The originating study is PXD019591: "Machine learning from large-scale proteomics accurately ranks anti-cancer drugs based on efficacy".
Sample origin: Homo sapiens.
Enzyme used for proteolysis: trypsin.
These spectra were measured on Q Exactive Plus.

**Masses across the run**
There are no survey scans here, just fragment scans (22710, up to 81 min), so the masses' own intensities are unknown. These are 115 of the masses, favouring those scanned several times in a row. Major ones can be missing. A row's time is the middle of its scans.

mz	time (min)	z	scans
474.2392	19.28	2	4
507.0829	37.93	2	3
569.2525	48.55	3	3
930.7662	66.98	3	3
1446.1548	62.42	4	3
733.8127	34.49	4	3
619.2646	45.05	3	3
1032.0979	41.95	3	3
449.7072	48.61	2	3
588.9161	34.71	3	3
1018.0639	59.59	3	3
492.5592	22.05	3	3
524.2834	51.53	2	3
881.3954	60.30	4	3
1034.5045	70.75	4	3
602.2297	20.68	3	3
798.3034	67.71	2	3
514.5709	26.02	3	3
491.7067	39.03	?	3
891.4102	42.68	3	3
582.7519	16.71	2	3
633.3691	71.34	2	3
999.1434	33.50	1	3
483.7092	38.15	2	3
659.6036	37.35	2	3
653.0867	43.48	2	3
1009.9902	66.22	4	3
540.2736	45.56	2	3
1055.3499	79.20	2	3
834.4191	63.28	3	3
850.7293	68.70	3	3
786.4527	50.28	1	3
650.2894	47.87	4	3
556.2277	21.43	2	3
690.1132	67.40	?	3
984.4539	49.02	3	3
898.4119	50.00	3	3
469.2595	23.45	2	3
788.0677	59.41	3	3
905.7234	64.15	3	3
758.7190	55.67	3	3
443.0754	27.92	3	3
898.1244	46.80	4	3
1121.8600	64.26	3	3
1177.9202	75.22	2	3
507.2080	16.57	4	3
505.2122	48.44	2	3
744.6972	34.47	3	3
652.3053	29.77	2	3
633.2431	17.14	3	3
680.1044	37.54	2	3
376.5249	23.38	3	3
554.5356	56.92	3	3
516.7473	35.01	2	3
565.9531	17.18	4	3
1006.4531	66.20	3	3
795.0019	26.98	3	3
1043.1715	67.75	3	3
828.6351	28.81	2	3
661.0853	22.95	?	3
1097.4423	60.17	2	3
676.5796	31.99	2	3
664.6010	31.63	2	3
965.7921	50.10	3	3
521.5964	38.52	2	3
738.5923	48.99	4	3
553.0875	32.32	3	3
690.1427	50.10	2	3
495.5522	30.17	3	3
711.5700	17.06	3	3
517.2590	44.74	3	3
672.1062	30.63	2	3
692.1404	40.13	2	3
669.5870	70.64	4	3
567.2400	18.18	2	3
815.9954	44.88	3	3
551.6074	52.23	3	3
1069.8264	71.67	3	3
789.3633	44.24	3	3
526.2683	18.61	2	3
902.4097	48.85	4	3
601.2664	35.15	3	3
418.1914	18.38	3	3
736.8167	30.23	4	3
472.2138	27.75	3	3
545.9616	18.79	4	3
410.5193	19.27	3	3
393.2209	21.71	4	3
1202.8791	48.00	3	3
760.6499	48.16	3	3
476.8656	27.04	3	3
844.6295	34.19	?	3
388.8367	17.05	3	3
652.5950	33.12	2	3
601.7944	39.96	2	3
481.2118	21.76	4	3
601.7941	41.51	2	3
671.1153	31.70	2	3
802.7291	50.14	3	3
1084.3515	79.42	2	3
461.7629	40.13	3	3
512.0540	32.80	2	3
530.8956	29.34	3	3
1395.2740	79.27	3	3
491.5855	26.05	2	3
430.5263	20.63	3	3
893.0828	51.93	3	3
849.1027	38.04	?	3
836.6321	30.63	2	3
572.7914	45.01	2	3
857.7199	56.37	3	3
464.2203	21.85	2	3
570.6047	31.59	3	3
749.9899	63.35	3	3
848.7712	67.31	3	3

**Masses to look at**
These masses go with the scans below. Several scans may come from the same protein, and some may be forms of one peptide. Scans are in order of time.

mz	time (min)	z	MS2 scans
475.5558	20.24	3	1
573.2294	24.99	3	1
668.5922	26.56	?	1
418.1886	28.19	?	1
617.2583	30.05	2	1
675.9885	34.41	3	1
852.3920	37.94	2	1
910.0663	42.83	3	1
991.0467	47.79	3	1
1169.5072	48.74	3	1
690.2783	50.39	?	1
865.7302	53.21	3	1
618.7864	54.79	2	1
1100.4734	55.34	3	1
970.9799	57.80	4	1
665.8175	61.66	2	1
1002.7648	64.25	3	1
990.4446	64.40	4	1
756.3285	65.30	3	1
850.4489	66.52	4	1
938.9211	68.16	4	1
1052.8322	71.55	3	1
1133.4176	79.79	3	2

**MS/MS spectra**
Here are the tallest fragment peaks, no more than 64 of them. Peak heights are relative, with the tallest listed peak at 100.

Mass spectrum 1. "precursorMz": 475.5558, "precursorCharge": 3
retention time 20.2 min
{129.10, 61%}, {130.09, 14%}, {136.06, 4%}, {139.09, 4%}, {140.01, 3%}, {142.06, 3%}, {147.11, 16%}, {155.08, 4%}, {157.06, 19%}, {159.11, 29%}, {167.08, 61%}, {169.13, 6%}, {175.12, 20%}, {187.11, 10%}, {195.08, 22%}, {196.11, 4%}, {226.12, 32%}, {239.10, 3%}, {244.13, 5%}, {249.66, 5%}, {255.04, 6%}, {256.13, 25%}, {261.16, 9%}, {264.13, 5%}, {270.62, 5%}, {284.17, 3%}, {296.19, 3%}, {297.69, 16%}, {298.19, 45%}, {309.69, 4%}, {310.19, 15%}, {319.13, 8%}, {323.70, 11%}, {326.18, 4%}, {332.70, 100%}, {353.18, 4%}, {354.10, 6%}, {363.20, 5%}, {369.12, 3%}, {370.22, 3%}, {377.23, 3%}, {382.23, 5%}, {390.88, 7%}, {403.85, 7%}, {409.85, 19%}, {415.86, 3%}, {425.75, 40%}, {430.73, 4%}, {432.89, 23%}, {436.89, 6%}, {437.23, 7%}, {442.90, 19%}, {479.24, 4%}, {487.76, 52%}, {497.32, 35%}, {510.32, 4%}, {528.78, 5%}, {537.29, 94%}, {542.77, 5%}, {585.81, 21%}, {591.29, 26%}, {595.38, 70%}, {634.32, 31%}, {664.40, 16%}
Peptide candidates:
* SS(+79.97)PVNRPSSATNK, 0.65
* S(+79.97)SPVNRPSSATNK, 0.35
Fragment ions, taking the likeliest candidate: 129.10 y1-H2O, 130.09 y1-NH3, 147.11 y1, 157.06 b2-H3PO4, 244.13 y2-NH3, 255.04 b2, 261.16 y2, 353.18 b4-H3PO4, 370.22 int. VNR, 390.88 y11^3, 430.73 y8^2, 442.90 precursor-H3PO4^3, 479.24 y9-NH3^2, 487.76 y9^2, 528.78 y10-NH3^2, 537.29 y10^2, 585.81 y11^2

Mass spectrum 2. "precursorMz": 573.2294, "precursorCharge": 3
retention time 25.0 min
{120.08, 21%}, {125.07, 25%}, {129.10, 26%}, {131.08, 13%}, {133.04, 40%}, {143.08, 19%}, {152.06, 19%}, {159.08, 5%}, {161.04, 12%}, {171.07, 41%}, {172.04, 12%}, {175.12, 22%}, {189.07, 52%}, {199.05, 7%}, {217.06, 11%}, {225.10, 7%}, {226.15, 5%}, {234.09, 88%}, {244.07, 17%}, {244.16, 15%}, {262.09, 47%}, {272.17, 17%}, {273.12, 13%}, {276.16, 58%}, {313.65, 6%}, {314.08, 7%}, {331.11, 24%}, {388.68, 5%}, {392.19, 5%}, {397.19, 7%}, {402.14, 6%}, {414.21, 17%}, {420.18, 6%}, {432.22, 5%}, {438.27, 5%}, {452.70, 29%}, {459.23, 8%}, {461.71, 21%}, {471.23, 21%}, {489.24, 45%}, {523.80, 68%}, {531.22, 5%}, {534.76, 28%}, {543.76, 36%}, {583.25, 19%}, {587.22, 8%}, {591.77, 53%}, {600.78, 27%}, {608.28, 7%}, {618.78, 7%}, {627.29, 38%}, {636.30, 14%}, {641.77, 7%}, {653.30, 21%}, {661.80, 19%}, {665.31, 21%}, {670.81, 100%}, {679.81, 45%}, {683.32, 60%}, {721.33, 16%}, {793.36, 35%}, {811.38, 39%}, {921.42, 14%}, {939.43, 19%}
Peptide candidates:
* C(+57.02)TSANFQQGHGSS(+79.97)TR, 0.75
* C(+57.02)TSANFQQGHGS(+79.97)STR, 0.15
* C(+57.02)TSANFQQGHGSST(+79.97)R, 0.05
Fragment ions, taking the likeliest candidate: 120.08 Imm-F, 131.08 int. SA-CO, 133.04 a1, 159.08 int. SA, 175.12 y1, 234.09 a2, 244.07 b2-H2O, 262.09 b2, 273.12 int. SAN, 276.16 y2, 313.65 y6-H3PO4^2, 331.11 b3-H2O, 402.14 b4-H2O, 420.18 int. SANF, 432.22 y4-H3PO4, 489.24 y5-H3PO4, 543.76 y10-H3PO4^2, 587.22 y5, 600.78 y11-H3PO4^2, 636.30 y12-H3PO4^2, 679.81 y13-H3PO4^2, 683.32 y7-H3PO4, 811.38 y8-H3PO4, 939.43 y9-H3PO4

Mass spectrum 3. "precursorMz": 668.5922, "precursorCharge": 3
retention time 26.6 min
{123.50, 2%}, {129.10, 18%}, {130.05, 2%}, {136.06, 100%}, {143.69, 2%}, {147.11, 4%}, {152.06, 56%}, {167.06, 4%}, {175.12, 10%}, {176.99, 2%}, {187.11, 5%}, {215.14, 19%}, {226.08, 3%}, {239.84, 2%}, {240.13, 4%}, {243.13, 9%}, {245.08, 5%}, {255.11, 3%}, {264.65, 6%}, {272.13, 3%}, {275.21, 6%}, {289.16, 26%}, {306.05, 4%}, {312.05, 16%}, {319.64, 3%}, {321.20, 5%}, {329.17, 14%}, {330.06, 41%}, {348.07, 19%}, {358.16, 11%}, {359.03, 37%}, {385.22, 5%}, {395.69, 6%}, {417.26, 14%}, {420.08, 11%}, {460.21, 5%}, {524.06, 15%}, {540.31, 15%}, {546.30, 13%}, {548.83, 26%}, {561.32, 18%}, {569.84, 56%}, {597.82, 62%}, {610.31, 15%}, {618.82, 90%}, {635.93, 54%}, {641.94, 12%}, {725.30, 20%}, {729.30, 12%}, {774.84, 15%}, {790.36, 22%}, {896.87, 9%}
Peptide candidates:
* DRIC(+57.02)S(+79.97)DEEEDEEKGGR, 0.99
Fragment ions: 175.12 y1, 255.11 b2-NH3, 264.65 y5-H2O^2, 272.13 b2, 289.16 y3, 329.17 y6-H2O^2, 385.22 b3, 395.69 y7^2, 417.26 y4, 460.21 y8^2, 546.30 y5, 635.93 precursor-H3PO4^3, 729.30 b6-H3PO4, 790.36 y7

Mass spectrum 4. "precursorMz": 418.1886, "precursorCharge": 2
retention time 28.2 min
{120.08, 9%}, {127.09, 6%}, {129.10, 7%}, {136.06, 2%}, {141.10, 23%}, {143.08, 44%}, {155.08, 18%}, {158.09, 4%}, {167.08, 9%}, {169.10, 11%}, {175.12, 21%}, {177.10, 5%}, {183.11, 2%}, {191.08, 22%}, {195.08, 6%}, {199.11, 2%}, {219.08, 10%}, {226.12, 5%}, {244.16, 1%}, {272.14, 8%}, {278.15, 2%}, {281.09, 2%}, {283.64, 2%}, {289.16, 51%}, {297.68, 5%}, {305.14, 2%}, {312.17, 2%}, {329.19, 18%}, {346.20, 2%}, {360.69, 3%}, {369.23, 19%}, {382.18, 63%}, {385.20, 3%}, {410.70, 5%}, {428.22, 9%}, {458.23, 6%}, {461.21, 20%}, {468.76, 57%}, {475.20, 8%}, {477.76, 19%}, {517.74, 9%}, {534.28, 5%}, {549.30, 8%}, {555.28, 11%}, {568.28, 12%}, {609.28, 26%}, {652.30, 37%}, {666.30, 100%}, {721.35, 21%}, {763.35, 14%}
Peptide candidates:
* LS(+79.97)PEPGR, 0.90
Fragment ions: 158.09 y1-NH3, 175.12 y1, 183.11 b2-H3PO4, 278.15 y5^2, 281.09 b2, 312.17 y3-NH3, 329.19 y3, 458.23 y4, 555.28 y5

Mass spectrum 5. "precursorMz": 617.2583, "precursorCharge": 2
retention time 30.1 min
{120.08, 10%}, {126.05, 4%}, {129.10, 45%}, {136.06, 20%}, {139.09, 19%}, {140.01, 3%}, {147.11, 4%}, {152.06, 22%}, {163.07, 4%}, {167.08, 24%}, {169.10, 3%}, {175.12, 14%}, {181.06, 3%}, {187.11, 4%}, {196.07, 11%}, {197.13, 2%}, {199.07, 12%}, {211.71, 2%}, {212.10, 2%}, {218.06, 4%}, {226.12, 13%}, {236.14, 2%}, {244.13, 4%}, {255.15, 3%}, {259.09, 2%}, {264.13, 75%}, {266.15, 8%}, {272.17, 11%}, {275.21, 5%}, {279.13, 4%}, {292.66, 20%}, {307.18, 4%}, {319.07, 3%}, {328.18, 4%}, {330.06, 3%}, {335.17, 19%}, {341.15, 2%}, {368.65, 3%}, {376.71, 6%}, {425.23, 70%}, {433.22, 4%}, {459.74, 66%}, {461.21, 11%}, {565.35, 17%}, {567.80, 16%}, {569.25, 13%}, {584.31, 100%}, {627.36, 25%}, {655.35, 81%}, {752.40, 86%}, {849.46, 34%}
Peptide candidates:
* GC(+57.02)S(+79.97)PPAPAGSPR, 0.99
Fragment ions: 169.10 int. PA, 175.12 y1, 218.06 b2, 226.12 int. PAG, 255.15 y2-NH3, 266.15 int. PPA, 272.17 y2, 292.66 y6^2, 328.18 y7^2, 376.71 y8^2, 425.23 y9^2, 459.74 y10-H3PO4^2, 584.31 y6, 655.35 y7, 752.40 y8, 849.46 y9

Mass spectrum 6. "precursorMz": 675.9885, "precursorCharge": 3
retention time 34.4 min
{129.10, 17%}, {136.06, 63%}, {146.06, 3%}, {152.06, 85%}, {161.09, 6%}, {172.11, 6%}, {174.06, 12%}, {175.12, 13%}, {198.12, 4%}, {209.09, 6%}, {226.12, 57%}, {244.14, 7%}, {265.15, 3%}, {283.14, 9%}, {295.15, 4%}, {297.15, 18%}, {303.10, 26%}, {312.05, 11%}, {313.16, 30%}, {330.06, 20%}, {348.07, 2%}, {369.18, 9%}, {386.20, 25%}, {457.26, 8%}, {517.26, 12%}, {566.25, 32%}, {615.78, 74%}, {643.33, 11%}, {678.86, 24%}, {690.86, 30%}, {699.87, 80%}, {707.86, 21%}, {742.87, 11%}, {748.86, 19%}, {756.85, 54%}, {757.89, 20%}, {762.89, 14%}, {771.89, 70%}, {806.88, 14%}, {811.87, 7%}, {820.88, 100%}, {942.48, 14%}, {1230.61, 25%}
Peptide candidates:
* RSS(+79.97)PSARPPDVPGQQPQAA, 0.80
* RSSPS(+79.97)ARPPDVPGQQPQAA, 0.05
Fragment ions, taking the likeliest candidate: 161.09 y2, 198.12 int. QP-CO, 226.12 int. QP, 244.14 b2, 283.14 int. PGQ, 297.15 int. PQA, 313.16 b3-H3PO4, 369.18 y4-NH3, 386.20 y4, 517.26 b10-H3PO4^2, 566.25 b10^2, 615.78 b11^2, 643.33 precursor-H3PO4^3, 707.86 b14-H3PO4^2, 756.85 b14^2, 771.89 b15-H3PO4^2, 811.87 b15-H2O^2, 820.88 b15^2

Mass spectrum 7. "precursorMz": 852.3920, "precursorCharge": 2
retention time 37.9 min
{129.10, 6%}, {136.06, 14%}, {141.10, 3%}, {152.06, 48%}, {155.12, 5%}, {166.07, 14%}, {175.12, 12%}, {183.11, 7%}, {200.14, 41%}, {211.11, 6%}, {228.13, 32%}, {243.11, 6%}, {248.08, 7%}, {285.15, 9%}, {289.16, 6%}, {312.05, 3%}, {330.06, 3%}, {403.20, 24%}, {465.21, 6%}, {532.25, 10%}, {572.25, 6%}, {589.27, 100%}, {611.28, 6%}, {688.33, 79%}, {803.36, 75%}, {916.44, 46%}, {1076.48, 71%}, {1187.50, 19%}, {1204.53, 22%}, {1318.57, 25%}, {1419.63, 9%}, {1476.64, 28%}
Peptide candidates:
* NLGTNQC(+57.02)LDVGENNR, 0.99
Fragment ions: 175.12 y1, 200.14 a2, 211.11 b2-NH3, 228.13 b2, 243.11 int. NQ, 285.15 b3, 289.16 y2, 403.20 y3, 532.25 y4, 572.25 y5-NH3, 589.27 y5, 611.28 b6-NH3, 688.33 y6, 803.36 y7, 916.44 y8, 1076.48 y9, 1187.50 y10-NH3, 1204.53 y10, 1318.57 y11, 1419.63 y12, 1476.64 y13

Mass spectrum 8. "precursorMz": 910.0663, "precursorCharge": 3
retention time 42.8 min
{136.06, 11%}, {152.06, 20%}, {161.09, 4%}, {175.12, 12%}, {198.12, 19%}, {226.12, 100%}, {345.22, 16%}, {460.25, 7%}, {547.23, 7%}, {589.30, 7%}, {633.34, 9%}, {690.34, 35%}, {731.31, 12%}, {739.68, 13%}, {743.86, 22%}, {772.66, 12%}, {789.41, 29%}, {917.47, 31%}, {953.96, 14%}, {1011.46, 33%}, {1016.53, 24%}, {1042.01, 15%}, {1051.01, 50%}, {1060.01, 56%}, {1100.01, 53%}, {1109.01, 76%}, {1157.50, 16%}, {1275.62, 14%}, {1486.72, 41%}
Peptide candidates:
* STPQPPS(+79.97)GKTT(+79.97)PNSGDVQVTEDAVR, 0.50
* STPQPPS(+79.97)GKT(+79.97)TPNSGDVQVTEDAVR, 0.10
* STPQPPSGKT(+79.97)T(+79.97)PNSGDVQVTEDAVR, 0.05
* ST(+79.97)PQPPS(+79.97)GKTTPNSGDVQVTEDAVR, 0.05
Fragment ions, taking the likeliest candidate: 161.09 a2, 175.12 y1, 198.12 int. PQ-CO, 226.12 int. PQ, 345.22 y3, 460.25 y4, 547.23 int. PPS(+79.97)GK, 589.30 y5, 690.34 y6, 743.86 y14^2, 789.41 y7, 917.47 y8, 1016.53 y9, 1109.01 y21-H3PO4^2, 1275.62 y12, 1486.72 y14

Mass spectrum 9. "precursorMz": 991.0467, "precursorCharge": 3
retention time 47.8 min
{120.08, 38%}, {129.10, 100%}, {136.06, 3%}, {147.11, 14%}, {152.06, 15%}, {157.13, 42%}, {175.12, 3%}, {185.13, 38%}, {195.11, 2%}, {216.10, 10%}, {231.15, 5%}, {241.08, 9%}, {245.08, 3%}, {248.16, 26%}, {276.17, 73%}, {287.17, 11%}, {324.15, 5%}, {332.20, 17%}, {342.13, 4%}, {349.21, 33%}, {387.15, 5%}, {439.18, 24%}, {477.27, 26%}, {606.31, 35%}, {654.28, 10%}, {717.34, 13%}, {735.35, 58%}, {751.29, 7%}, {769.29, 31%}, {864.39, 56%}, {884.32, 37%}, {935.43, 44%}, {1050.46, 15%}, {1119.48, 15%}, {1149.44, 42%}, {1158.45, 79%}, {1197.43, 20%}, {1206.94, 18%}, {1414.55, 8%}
Peptide candidates:
* ALFKPPEDS(+79.97)QDDESDS(+79.97)DAEEEQTTK, 0.40
* ALFKPPEDS(+79.97)QDDES(+79.97)DSDAEEEQTTK, 0.40
* ALFKPPEDSQDDES(+79.97)DS(+79.97)DAEEEQTTK, 0.20
Fragment ions, taking the likeliest candidate: 120.08 Imm-F, 129.10 y1-H2O, 147.11 y1, 157.13 a2, 185.13 b2, 195.11 int. PP, 245.08 int. ED, 248.16 y2, 276.17 int. FK, 324.15 int. PPE, 332.20 b3, 342.13 int. PED, 349.21 y3, 387.15 int. EEQ, 439.18 int. PPED, 477.27 y4, 606.31 y5, 717.34 y6-H2O, 735.35 y6, 864.39 y7, 935.43 y8, 1050.46 y9, 1119.48 y10-H3PO4

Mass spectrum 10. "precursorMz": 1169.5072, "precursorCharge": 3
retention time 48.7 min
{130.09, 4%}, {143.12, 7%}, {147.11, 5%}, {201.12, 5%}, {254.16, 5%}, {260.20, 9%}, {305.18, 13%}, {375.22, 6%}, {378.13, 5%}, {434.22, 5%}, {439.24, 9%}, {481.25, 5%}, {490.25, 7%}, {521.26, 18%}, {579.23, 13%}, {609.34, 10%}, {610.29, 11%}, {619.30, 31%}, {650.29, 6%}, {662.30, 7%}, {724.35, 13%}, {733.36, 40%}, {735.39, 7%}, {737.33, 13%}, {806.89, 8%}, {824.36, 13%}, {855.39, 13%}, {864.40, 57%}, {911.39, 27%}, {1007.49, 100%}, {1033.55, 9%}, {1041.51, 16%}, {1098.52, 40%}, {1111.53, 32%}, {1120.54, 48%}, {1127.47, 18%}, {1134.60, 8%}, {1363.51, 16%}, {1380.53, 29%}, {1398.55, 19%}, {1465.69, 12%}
Peptide candidates:
* VAPGQRPAQGATGTDLDFDLS(+79.97)SDSESSSESEGTK, 0.45
* VAPGQRPAQGATGTDLDFDLSS(+79.97)DSESSSESEGTK, 0.35
Fragment ions, taking the likeliest candidate: 130.09 y1-NH3, 143.12 a2, 147.11 y1, 305.18 y3, 378.13 int. DFD, 434.22 y4, 439.24 int. PGQR, 521.26 y5, 609.34 b6, 650.29 y6, 737.33 y7, 824.36 y8, 911.39 y9, 1033.55 b11, 1127.47 y11, 1134.60 b12, 1398.55 y14-H3PO4

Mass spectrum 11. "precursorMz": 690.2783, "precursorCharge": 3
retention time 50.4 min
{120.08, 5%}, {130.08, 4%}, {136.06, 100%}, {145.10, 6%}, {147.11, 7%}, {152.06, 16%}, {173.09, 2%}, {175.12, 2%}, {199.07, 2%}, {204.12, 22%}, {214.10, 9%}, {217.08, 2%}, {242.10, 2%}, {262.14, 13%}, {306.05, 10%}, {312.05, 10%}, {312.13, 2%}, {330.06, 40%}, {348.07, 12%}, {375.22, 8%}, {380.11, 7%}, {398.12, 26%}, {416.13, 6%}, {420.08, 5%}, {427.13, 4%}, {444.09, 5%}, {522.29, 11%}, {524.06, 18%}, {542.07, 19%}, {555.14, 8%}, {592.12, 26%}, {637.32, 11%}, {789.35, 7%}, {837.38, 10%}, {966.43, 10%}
Peptide candidates:
* ATSSHFSASEES(+79.97)MDFLDK, 0.90
* ATSSHFSAS(+79.97)EESMDFLDK, 0.10
Fragment ions, taking the likeliest candidate: 120.08 Imm-F, 130.08 y1-NH3, 145.10 a2, 147.11 y1, 173.09 b2, 262.14 y2, 312.13 int. SSH, 375.22 y3, 522.29 y4, 637.32 y5, 789.35 b8, 837.38 y7-H3PO4, 966.43 y8-H3PO4

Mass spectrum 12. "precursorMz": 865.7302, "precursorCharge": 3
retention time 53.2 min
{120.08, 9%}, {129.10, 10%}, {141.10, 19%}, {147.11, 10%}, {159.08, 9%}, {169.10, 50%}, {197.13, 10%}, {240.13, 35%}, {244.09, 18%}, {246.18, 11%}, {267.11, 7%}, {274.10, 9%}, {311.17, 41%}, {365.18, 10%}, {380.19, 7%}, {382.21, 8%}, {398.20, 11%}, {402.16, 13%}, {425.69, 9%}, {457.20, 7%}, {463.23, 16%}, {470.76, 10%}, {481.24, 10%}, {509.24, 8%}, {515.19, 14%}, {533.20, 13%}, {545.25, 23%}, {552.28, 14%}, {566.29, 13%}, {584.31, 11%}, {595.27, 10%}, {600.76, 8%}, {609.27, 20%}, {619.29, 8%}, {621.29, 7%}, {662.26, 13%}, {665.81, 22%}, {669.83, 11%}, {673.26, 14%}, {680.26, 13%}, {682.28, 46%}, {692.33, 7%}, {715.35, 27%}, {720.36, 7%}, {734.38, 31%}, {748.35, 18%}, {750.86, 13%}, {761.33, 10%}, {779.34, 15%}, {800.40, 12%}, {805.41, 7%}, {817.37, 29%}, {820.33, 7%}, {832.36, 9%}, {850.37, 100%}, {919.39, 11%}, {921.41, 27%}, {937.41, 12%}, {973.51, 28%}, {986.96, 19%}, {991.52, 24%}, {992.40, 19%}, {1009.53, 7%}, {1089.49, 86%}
Peptide candidates:
* SADQMFVSAPVNSTAPAAPAPSSS(+79.97)PK, 0.65
* SADQMFVSAPVNSTAPAAPAPSS(+79.97)SPK, 0.20
* SADQMFVSAPVNSTAPAAPAPS(+79.97)SSPK, 0.05
Fragment ions, taking the likeliest candidate: 120.08 Imm-F, 129.10 y1-H2O, 141.10 int. AP-CO, 147.11 y1, 159.08 b2, 169.10 int. AP, 197.13 int. PV, 240.13 int. APA, 244.09 int. DQ, 274.10 b3, 311.17 int. PVN, 382.21 int. APVN, 398.20 int. PVNS, 402.16 b4, 425.69 y8^2, 515.19 b5-H2O, 533.20 b5, 545.25 y11^2, 584.31 y6-H3PO4, 662.26 b6-H2O, 680.26 b6, 682.28 y6, 761.33 b7-H2O, 779.34 b7, 832.36 y8-H2O, 850.37 y8, 919.39 b9-H2O, 921.41 y9, 937.41 b9, 991.52 y11-H3PO4, 1089.49 y11

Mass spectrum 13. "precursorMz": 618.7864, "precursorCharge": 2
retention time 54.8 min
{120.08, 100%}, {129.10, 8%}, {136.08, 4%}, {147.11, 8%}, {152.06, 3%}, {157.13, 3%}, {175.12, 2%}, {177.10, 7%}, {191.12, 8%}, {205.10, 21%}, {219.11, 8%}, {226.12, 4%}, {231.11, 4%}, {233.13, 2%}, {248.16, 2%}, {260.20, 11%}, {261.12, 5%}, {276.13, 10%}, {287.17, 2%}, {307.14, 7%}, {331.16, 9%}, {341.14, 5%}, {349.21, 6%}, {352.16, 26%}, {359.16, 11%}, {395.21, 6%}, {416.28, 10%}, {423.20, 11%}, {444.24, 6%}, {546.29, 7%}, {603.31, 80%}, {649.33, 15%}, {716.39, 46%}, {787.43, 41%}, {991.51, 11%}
Peptide candidates:
* FGFAIGS(+79.97)QTTK, 0.98
Fragment ions: 120.08 Imm-F, 129.10 y1-H2O, 147.11 y1, 177.10 a2, 191.12 int. FA-CO, 205.10 b2, 219.11 int. FA, 248.16 y2, 276.13 int. GFA, 331.16 int. QTT, 349.21 y3, 352.16 b3, 395.21 a4, 423.20 b4, 546.29 y5-H3PO4, 603.31 y6-H3PO4, 716.39 y7-H3PO4, 787.43 y8-H3PO4, 991.51 y10-H3PO4

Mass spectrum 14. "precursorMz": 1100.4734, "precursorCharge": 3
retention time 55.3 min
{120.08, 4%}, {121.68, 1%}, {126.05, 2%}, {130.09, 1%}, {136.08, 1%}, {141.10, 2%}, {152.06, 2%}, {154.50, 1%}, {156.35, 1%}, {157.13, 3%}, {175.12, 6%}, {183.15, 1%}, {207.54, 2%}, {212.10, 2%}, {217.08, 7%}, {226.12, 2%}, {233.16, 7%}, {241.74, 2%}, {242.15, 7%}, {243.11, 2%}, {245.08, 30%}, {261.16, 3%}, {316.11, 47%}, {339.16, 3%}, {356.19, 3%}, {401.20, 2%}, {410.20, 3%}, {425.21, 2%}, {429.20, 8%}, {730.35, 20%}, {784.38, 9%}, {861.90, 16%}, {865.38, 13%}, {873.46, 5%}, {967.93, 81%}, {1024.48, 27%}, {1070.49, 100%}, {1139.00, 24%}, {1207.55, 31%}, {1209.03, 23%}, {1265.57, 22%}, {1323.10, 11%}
Peptide candidates:
* DEALQNIS(+79.97)ADDLPDSASQAAHPQDSAFSYR, 0.90
Fragment ions: 120.08 Imm-F, 136.08 Imm-Y, 175.12 y1, 217.08 a2, 226.12 int. PQ, 242.15 int. LQ, 243.11 int. QN, 245.08 b2, 316.11 b3, 356.19 int. LQN, 401.20 a4, 425.21 y3, 429.20 b4, 730.35 y6, 784.38 b7, 861.90 y16^2, 967.93 y18^2, 1024.48 y19^2, 1070.49 y9, 1207.55 y10, 1323.10 y25-H3PO4^2

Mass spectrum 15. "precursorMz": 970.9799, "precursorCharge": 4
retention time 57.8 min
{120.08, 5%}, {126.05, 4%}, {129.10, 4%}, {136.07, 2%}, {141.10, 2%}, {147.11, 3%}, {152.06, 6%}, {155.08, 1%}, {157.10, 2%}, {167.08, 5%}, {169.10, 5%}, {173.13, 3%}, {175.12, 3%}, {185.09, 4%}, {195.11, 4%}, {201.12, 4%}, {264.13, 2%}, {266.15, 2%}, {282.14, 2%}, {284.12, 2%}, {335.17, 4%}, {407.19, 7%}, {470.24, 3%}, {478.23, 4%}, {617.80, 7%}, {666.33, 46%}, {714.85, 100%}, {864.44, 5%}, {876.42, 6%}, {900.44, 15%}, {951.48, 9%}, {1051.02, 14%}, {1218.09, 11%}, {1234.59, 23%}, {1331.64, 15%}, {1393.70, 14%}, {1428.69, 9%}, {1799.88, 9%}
Peptide candidates:
* SLSPILPGRHS(+79.97)PAPPPDPGFPAPSPPPADSPSEGFSLK, 0.55
* SLS(+79.97)PILPGRHSPAPPPDPGFPAPSPPPADSPSEGFSLK, 0.35
Fragment ions, taking the likeliest candidate: 120.08 Imm-F, 129.10 y1-H2O, 141.10 int. PA-CO, 147.11 y1, 155.08 int. PG, 157.10 int. SP-CO, 167.08 int. SP-H2O, 169.10 int. PA, 173.13 a2, 185.09 int. SP, 195.11 int. PP, 201.12 b2, 264.13 int. PSP-H2O, 266.15 int. PAP, 282.14 int. PSP, 284.12 int. PAD, 407.19 int. PPPD, 478.23 int. PPPAD, 617.80 y12^2, 666.33 y13^2, 714.85 y14^2, 864.44 y8, 900.44 b17^2, 951.48 y9, 1051.02 b20^2, 1218.09 b24-H2O^2, 1234.59 y12, 1331.64 y13, 1393.70 b13, 1428.69 y14, 1799.88 b17

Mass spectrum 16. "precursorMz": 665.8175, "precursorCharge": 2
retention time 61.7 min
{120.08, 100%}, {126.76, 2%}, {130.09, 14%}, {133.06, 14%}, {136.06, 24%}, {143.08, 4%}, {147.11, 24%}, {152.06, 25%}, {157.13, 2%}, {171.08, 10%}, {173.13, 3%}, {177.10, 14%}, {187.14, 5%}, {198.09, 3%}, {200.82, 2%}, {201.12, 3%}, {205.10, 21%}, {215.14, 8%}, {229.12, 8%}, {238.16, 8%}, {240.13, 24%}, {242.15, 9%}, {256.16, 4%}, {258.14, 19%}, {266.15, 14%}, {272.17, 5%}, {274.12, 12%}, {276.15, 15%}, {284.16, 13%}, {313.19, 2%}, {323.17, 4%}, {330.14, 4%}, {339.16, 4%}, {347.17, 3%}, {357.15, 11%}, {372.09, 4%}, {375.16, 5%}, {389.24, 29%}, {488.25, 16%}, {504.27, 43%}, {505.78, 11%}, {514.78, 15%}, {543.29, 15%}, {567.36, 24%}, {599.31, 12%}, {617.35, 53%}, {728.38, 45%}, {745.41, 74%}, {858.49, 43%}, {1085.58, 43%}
Peptide candidates:
* FGS(+79.97)TLQLDLEK, 0.98
Fragment ions: 120.08 Imm-F, 130.09 y1-NH3, 147.11 y1, 177.10 a2, 187.14 int. TL-CO, 201.12 int. LD-CO, 205.10 b2, 215.14 int. TL, 229.12 int. LD, 242.15 int. LQ, 258.14 y2-H2O, 274.12 b3-H3PO4, 276.15 y2, 372.09 b3, 375.16 b4-H3PO4, 389.24 y3, 488.25 b5-H3PO4, 504.27 y4, 514.78 y9-H3PO4^2, 543.29 y10-H3PO4^2, 617.35 y5, 728.38 y6-NH3, 745.41 y6, 858.49 y7, 1085.58 y10-H3PO4

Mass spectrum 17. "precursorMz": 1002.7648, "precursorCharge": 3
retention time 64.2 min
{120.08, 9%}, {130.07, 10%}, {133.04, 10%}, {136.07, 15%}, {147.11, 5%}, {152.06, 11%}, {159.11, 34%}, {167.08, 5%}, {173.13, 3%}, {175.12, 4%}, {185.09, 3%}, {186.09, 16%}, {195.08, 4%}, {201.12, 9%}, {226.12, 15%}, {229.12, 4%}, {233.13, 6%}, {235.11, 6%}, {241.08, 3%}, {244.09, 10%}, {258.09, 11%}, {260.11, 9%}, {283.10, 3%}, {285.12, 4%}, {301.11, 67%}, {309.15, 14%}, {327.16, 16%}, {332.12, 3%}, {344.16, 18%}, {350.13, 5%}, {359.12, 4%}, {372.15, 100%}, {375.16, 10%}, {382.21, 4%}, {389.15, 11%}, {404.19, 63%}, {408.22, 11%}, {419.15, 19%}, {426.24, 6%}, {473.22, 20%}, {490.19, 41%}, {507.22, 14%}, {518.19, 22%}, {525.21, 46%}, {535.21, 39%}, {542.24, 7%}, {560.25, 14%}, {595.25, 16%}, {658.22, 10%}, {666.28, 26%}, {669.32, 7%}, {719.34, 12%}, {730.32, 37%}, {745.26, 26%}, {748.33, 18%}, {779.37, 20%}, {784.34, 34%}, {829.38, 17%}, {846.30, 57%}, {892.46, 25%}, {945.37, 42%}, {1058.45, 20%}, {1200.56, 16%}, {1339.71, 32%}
Peptide candidates:
* DANAYPQTVNEDIC(+57.02)VEELVTSSS(+79.97)PC(+57.02)K, 0.90
Fragment ions: 133.04 Imm-C(cam), 147.11 y1, 173.13 int. TV-CO, 186.09 int. AN, 201.12 int. TV, 226.12 int. PQ, 229.12 int. DI, 235.11 int. AY, 244.09 int. NE, 258.09 int. PC(+57.02), 260.11 int. C(+57.02)V, 283.10 b3-H2O, 301.11 b3, 309.15 int. PQT-H2O, 327.16 int. PQT, 344.16 a4, 359.12 int. NED, 372.15 b4, 389.15 int. DIC(+57.02), 404.19 y3, 426.24 int. PQTV, 473.22 y4-H3PO4, 507.22 a5, 518.19 b5-NH3, 535.21 b5, 560.25 y5-H3PO4, 658.22 y5, 669.32 int. PQTVNE, 745.26 y6, 748.33 y7-H3PO4, 846.30 y7, 945.37 y8, 1058.45 y9

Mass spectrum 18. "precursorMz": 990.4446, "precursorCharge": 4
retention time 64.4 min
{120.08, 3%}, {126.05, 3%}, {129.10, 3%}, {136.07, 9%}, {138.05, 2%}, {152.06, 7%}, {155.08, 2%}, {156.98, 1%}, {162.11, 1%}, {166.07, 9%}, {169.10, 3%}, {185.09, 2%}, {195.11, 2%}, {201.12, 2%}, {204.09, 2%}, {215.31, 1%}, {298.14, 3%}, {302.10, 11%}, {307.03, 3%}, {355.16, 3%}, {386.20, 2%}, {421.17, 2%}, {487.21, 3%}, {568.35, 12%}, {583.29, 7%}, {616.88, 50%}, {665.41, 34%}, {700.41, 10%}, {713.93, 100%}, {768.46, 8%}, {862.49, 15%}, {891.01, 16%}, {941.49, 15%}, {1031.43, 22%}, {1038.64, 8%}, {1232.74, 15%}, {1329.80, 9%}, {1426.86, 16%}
Peptide candidates:
* ADDFPVRDDPS(+79.97)DVT(+79.97)DEDEGPAEPPPPPKLPLPAFR, 0.90
Fragment ions: 120.08 Imm-F, 155.08 int. GP, 169.10 int. PA, 195.11 int. PP, 298.14 int. PAE, 302.10 b3, 355.16 int. EGPA, 568.35 y10^2, 616.88 y11^2, 665.41 y12^2, 700.41 y6, 713.93 y13^2, 862.49 y16^2, 891.01 y17^2, 1031.43 b9, 1038.64 y9, 1232.74 y11, 1329.80 y12, 1426.86 y13

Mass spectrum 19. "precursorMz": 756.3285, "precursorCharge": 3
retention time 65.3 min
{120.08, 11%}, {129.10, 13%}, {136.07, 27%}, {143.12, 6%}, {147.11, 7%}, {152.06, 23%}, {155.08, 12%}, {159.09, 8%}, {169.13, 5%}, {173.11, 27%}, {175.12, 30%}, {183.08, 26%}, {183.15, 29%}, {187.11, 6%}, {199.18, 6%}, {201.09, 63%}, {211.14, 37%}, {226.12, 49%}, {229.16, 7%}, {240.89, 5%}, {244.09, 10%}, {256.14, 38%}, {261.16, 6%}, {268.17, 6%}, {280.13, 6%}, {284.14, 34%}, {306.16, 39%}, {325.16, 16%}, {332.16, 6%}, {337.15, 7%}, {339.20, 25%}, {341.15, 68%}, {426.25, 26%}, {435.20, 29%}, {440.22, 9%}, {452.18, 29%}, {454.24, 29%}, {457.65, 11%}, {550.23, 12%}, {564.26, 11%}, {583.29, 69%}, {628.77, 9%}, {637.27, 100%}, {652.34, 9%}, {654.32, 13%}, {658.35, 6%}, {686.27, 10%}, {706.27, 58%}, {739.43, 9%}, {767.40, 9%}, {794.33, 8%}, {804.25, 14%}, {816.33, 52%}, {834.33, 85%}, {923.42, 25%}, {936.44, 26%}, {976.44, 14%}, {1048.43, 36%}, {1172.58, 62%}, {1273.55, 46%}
Peptide candidates:
* EALPWGLEPQDVQS(+79.97)SDEMR, 0.60
* EALPWGLEPQDVQSS(+79.97)DEMR, 0.40
Fragment ions, taking the likeliest candidate: 159.09 Imm-W, 175.12 y1, 183.08 b2-H2O, 201.09 b2, 306.16 y2, 341.15 int. PQD, 435.20 y3, 454.24 int. LPWG, 457.65 y7-H2O^2, 550.23 y4, 583.29 int. PWGLE, 654.32 b6, 686.27 y11^2, 767.40 b7, 804.25 y6, 834.33 y7-H3PO4, 1048.43 y9-H3PO4, 1273.55 y11-H3PO4

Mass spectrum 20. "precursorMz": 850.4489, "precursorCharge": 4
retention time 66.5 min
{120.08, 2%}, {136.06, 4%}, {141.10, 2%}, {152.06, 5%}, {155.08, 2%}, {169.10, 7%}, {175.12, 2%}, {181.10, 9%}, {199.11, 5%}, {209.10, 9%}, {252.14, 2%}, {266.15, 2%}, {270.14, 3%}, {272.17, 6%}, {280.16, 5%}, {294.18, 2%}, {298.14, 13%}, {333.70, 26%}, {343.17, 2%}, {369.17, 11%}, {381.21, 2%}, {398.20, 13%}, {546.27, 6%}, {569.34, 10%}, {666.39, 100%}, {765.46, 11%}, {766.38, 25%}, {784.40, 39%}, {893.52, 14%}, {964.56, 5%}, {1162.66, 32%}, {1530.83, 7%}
Peptide candidates:
* HAPTYTIPLS(+79.97)PVLSPTLPAEAPTAQVPPSLPR, 0.60
* HAPTYTIPLSPVLS(+79.97)PTLPAEAPTAQVPPSLPR, 0.25
Fragment ions, taking the likeliest candidate: 141.10 int. AP-CO, 169.10 int. AP, 175.12 y1, 181.10 int. PT-H2O, 199.11 int. PT, 209.10 b2, 252.14 int. APT-H2O, 270.14 int. APT, 272.17 y2, 294.18 int. VPP, 298.14 int. PAE, 333.70 y6^2, 369.17 int. PAEA, 381.21 int. VPPS, 398.20 int. PTAQ, 569.34 y5, 666.39 y6, 765.46 y7, 784.40 b7, 893.52 y8, 964.56 y9, 1162.66 y11, 1530.83 y15

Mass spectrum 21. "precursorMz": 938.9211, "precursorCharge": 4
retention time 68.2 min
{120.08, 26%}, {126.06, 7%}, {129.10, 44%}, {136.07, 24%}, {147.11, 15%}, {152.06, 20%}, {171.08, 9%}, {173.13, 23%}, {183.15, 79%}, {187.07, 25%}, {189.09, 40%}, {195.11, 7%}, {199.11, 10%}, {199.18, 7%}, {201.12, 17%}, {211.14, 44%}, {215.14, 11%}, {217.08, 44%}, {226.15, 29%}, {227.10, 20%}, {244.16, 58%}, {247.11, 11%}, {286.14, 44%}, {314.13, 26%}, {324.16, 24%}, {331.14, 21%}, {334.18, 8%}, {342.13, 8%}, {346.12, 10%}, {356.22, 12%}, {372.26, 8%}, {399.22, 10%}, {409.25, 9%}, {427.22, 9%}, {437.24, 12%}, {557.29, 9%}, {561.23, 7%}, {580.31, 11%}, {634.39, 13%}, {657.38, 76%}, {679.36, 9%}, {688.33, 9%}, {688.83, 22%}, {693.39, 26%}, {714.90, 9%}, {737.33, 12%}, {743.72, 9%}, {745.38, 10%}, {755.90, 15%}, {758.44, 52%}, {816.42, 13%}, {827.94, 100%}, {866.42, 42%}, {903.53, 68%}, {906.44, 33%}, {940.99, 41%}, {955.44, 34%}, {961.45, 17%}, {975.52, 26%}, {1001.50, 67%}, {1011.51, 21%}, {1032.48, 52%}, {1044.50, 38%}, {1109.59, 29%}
Peptide candidates:
* SEPLPTFNQFS(+79.97)PIS(+79.97)S(+79.97)PEPEDPIKDNGFGIKPK, 0.40
* SEPLPT(+79.97)FNQFS(+79.97)PISS(+79.97)PEPEDPIKDNGFGIKPK, 0.30
* SEPLPT(+79.97)FNQFS(+79.97)PIS(+79.97)SPEPEDPIKDNGFGIKPK, 0.10
* SEPLPT(+79.97)FNQFSPIS(+79.97)S(+79.97)PEPEDPIKDNGFGIKPK, 0.05
Fragment ions, taking the likeliest candidate: 120.08 Imm-F, 129.10 y1-H2O, 147.11 y1, 189.09 a2, 217.08 b2, 226.15 y2-H2O, 244.16 y2, 286.14 a3, 314.13 b3, 324.16 int. PEP, 342.13 int. PED, 372.26 y3, 399.22 a4, 409.25 int. PLPT, 427.22 b4, 437.24 int. EPLP, 657.38 y12^2, 714.90 y13^2, 827.94 y15^2, 940.99 y17^2, 975.52 y9

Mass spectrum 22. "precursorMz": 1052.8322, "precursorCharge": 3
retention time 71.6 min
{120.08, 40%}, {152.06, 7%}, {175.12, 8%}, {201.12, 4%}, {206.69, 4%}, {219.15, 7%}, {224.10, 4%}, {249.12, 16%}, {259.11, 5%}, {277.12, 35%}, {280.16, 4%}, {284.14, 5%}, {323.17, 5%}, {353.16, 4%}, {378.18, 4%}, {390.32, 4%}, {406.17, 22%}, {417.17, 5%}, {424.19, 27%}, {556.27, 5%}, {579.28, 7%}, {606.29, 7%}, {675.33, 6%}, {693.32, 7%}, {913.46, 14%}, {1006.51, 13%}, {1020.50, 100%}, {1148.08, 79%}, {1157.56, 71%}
Peptide candidates:
* EFFVTS(+79.97)APWSVIDQQAIHPELNGATYR, 0.55
* EFFVT(+79.97)SAPWSVIDQQAIHPELNGATYR, 0.35
Fragment ions, taking the likeliest candidate: 120.08 Imm-F, 175.12 y1, 201.12 int. VT, 249.12 a2, 259.11 b2-H2O, 277.12 b2, 284.14 int. PW, 406.17 b3-H2O, 424.19 b3, 579.28 y10^2, 606.29 b5-H2O, 693.32 b6-H3PO4, 913.46 y16^2, 1006.51 y18^2, 1020.50 y9, 1148.08 y20^2, 1157.56 y10

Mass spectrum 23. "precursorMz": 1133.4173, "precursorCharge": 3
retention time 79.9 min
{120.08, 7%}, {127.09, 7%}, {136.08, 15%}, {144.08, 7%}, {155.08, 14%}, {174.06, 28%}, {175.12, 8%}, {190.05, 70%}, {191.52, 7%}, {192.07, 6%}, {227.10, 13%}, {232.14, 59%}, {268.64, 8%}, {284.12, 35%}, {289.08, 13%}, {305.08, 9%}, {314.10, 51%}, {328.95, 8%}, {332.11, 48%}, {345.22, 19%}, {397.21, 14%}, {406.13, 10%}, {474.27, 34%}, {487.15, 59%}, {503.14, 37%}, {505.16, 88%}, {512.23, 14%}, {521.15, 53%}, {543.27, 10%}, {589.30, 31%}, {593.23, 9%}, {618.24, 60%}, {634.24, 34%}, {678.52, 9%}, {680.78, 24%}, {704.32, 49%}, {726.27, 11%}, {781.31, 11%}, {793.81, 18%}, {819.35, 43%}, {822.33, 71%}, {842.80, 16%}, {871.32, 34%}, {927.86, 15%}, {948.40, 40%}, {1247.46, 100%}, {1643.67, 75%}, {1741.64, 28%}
Peptide candidates:
* MDT(+79.97)DLYDEFGNYIGPELDS(+79.97)DEDDDELGR, 0.50
* MDTDLY(+79.97)DEFGNYIGPELDS(+79.97)DEDDDELGR, 0.25
* MDTDLYDEFGNY(+79.97)IGPELDS(+79.97)DEDDDELGR, 0.10
Fragment ions, taking the likeliest candidate: 120.08 Imm-F, 127.09 int. GP-CO, 136.08 Imm-Y, 155.08 int. GP, 175.12 y1, 227.10 int. PE, 232.14 y2, 284.12 int. GPE, 345.22 y3, 397.21 int. IGPE, 474.27 y4, 589.30 y5, 680.78 y12-H3PO4^2, 704.32 y6, 793.81 y14-H3PO4^2, 819.35 y7, 822.33 y15-H3PO4^2, 842.80 y14^2, 871.32 y15^2, 927.86 y16^2, 948.40 y8, 1247.46 y11-H3PO4, 1643.67 y15-H3PO4, 1741.64 y15

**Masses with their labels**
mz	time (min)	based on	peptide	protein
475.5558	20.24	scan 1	SS(+79.97)PVNRPSSATNK (site uncertain)	EP400
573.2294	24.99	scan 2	C(+57.02)TSANFQQGHGSS(+79.97)TR (site uncertain)	ARHGEF6
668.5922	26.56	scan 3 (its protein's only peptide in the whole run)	DRIC(+57.02)S(+79.97)DEEEDEEKGGR	UBN1 (rests on one peptide)
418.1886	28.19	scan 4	LS(+79.97)PEPGR	ZNHIT6
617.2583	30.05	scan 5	GC(+57.02)S(+79.97)PPAPAGSPR	FAM117A
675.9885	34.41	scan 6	RSS(+79.97)PSARPPDVPGQQPQAA (site uncertain)	ZFP91
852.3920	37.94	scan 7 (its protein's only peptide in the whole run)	NLGTNQC(+57.02)LDVGENNR	GALNT6 (rests on one peptide)
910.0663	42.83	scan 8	STPQPPS(+79.97)GKTT(+79.97)PNSGDVQVTEDAVR (uncertain)	GTF2F1, if the peptide is right
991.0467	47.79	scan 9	ALFKPPEDS(+79.97)QDDESDS(+79.97)DAEEEQTTK (site uncertain)	THOC5
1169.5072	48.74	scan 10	VAPGQRPAQGATGTDLDFDLS(+79.97)SDSESSSESEGTK (only a guess)	CTDP1, if the peptide is right
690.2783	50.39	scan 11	ATSSHFSASEES(+79.97)MDFLDK (site uncertain)	ZMYND8
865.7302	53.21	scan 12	SADQMFVSAPVNSTAPAAPAPSSS(+79.97)PK (site uncertain)	ZNF592
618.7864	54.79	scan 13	FGFAIGS(+79.97)QTTK	PCNP
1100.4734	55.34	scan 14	DEALQNIS(+79.97)ADDLPDSASQAAHPQDSAFSYR	GAPVD1
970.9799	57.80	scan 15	SLSPILPGRHS(+79.97)PAPPPDPGFPAPSPPPADSPSEGFSLK (site uncertain)	ARHGEF18
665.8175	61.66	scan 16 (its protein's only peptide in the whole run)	FGS(+79.97)TLQLDLEK	R3HCC1 (rests on one peptide)
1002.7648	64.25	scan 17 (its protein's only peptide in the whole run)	DANAYPQTVNEDIC(+57.02)VEELVTSSS(+79.97)PC(+57.02)K	BRCA2 (rests on one peptide)
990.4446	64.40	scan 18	ADDFPVRDDPS(+79.97)DVT(+79.97)DEDEGPAEPPPPPKLPLPAFR	RABL6
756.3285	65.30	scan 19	EALPWGLEPQDVQS(+79.97)SDEMR (site uncertain)	ZNF768
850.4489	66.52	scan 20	HAPTYTIPLS(+79.97)PVLSPTLPAEAPTAQVPPSLPR (site uncertain)	DCP1A
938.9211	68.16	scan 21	SEPLPTFNQFS(+79.97)PIS(+79.97)S(+79.97)PEPEDPIKDNGFGIKPK (site uncertain)	ZNF592
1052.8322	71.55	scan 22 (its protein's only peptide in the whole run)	EFFVTS(+79.97)APWSVIDQQAIHPELNGATYR (site uncertain)	CTBP2 (rests on one peptide)
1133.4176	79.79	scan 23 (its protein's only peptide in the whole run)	MDT(+79.97)DLYDEFGNYIGPELDS(+79.97)DEDDDELGR (site uncertain)	EFTUD2 (rests on one peptide)

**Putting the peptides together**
- Scans 12 and 21: 2 peptides of Zinc finger protein 592 (ZNF592, Q92610). These scans cover residues 132-163 and 657-682 of its 1267 residues.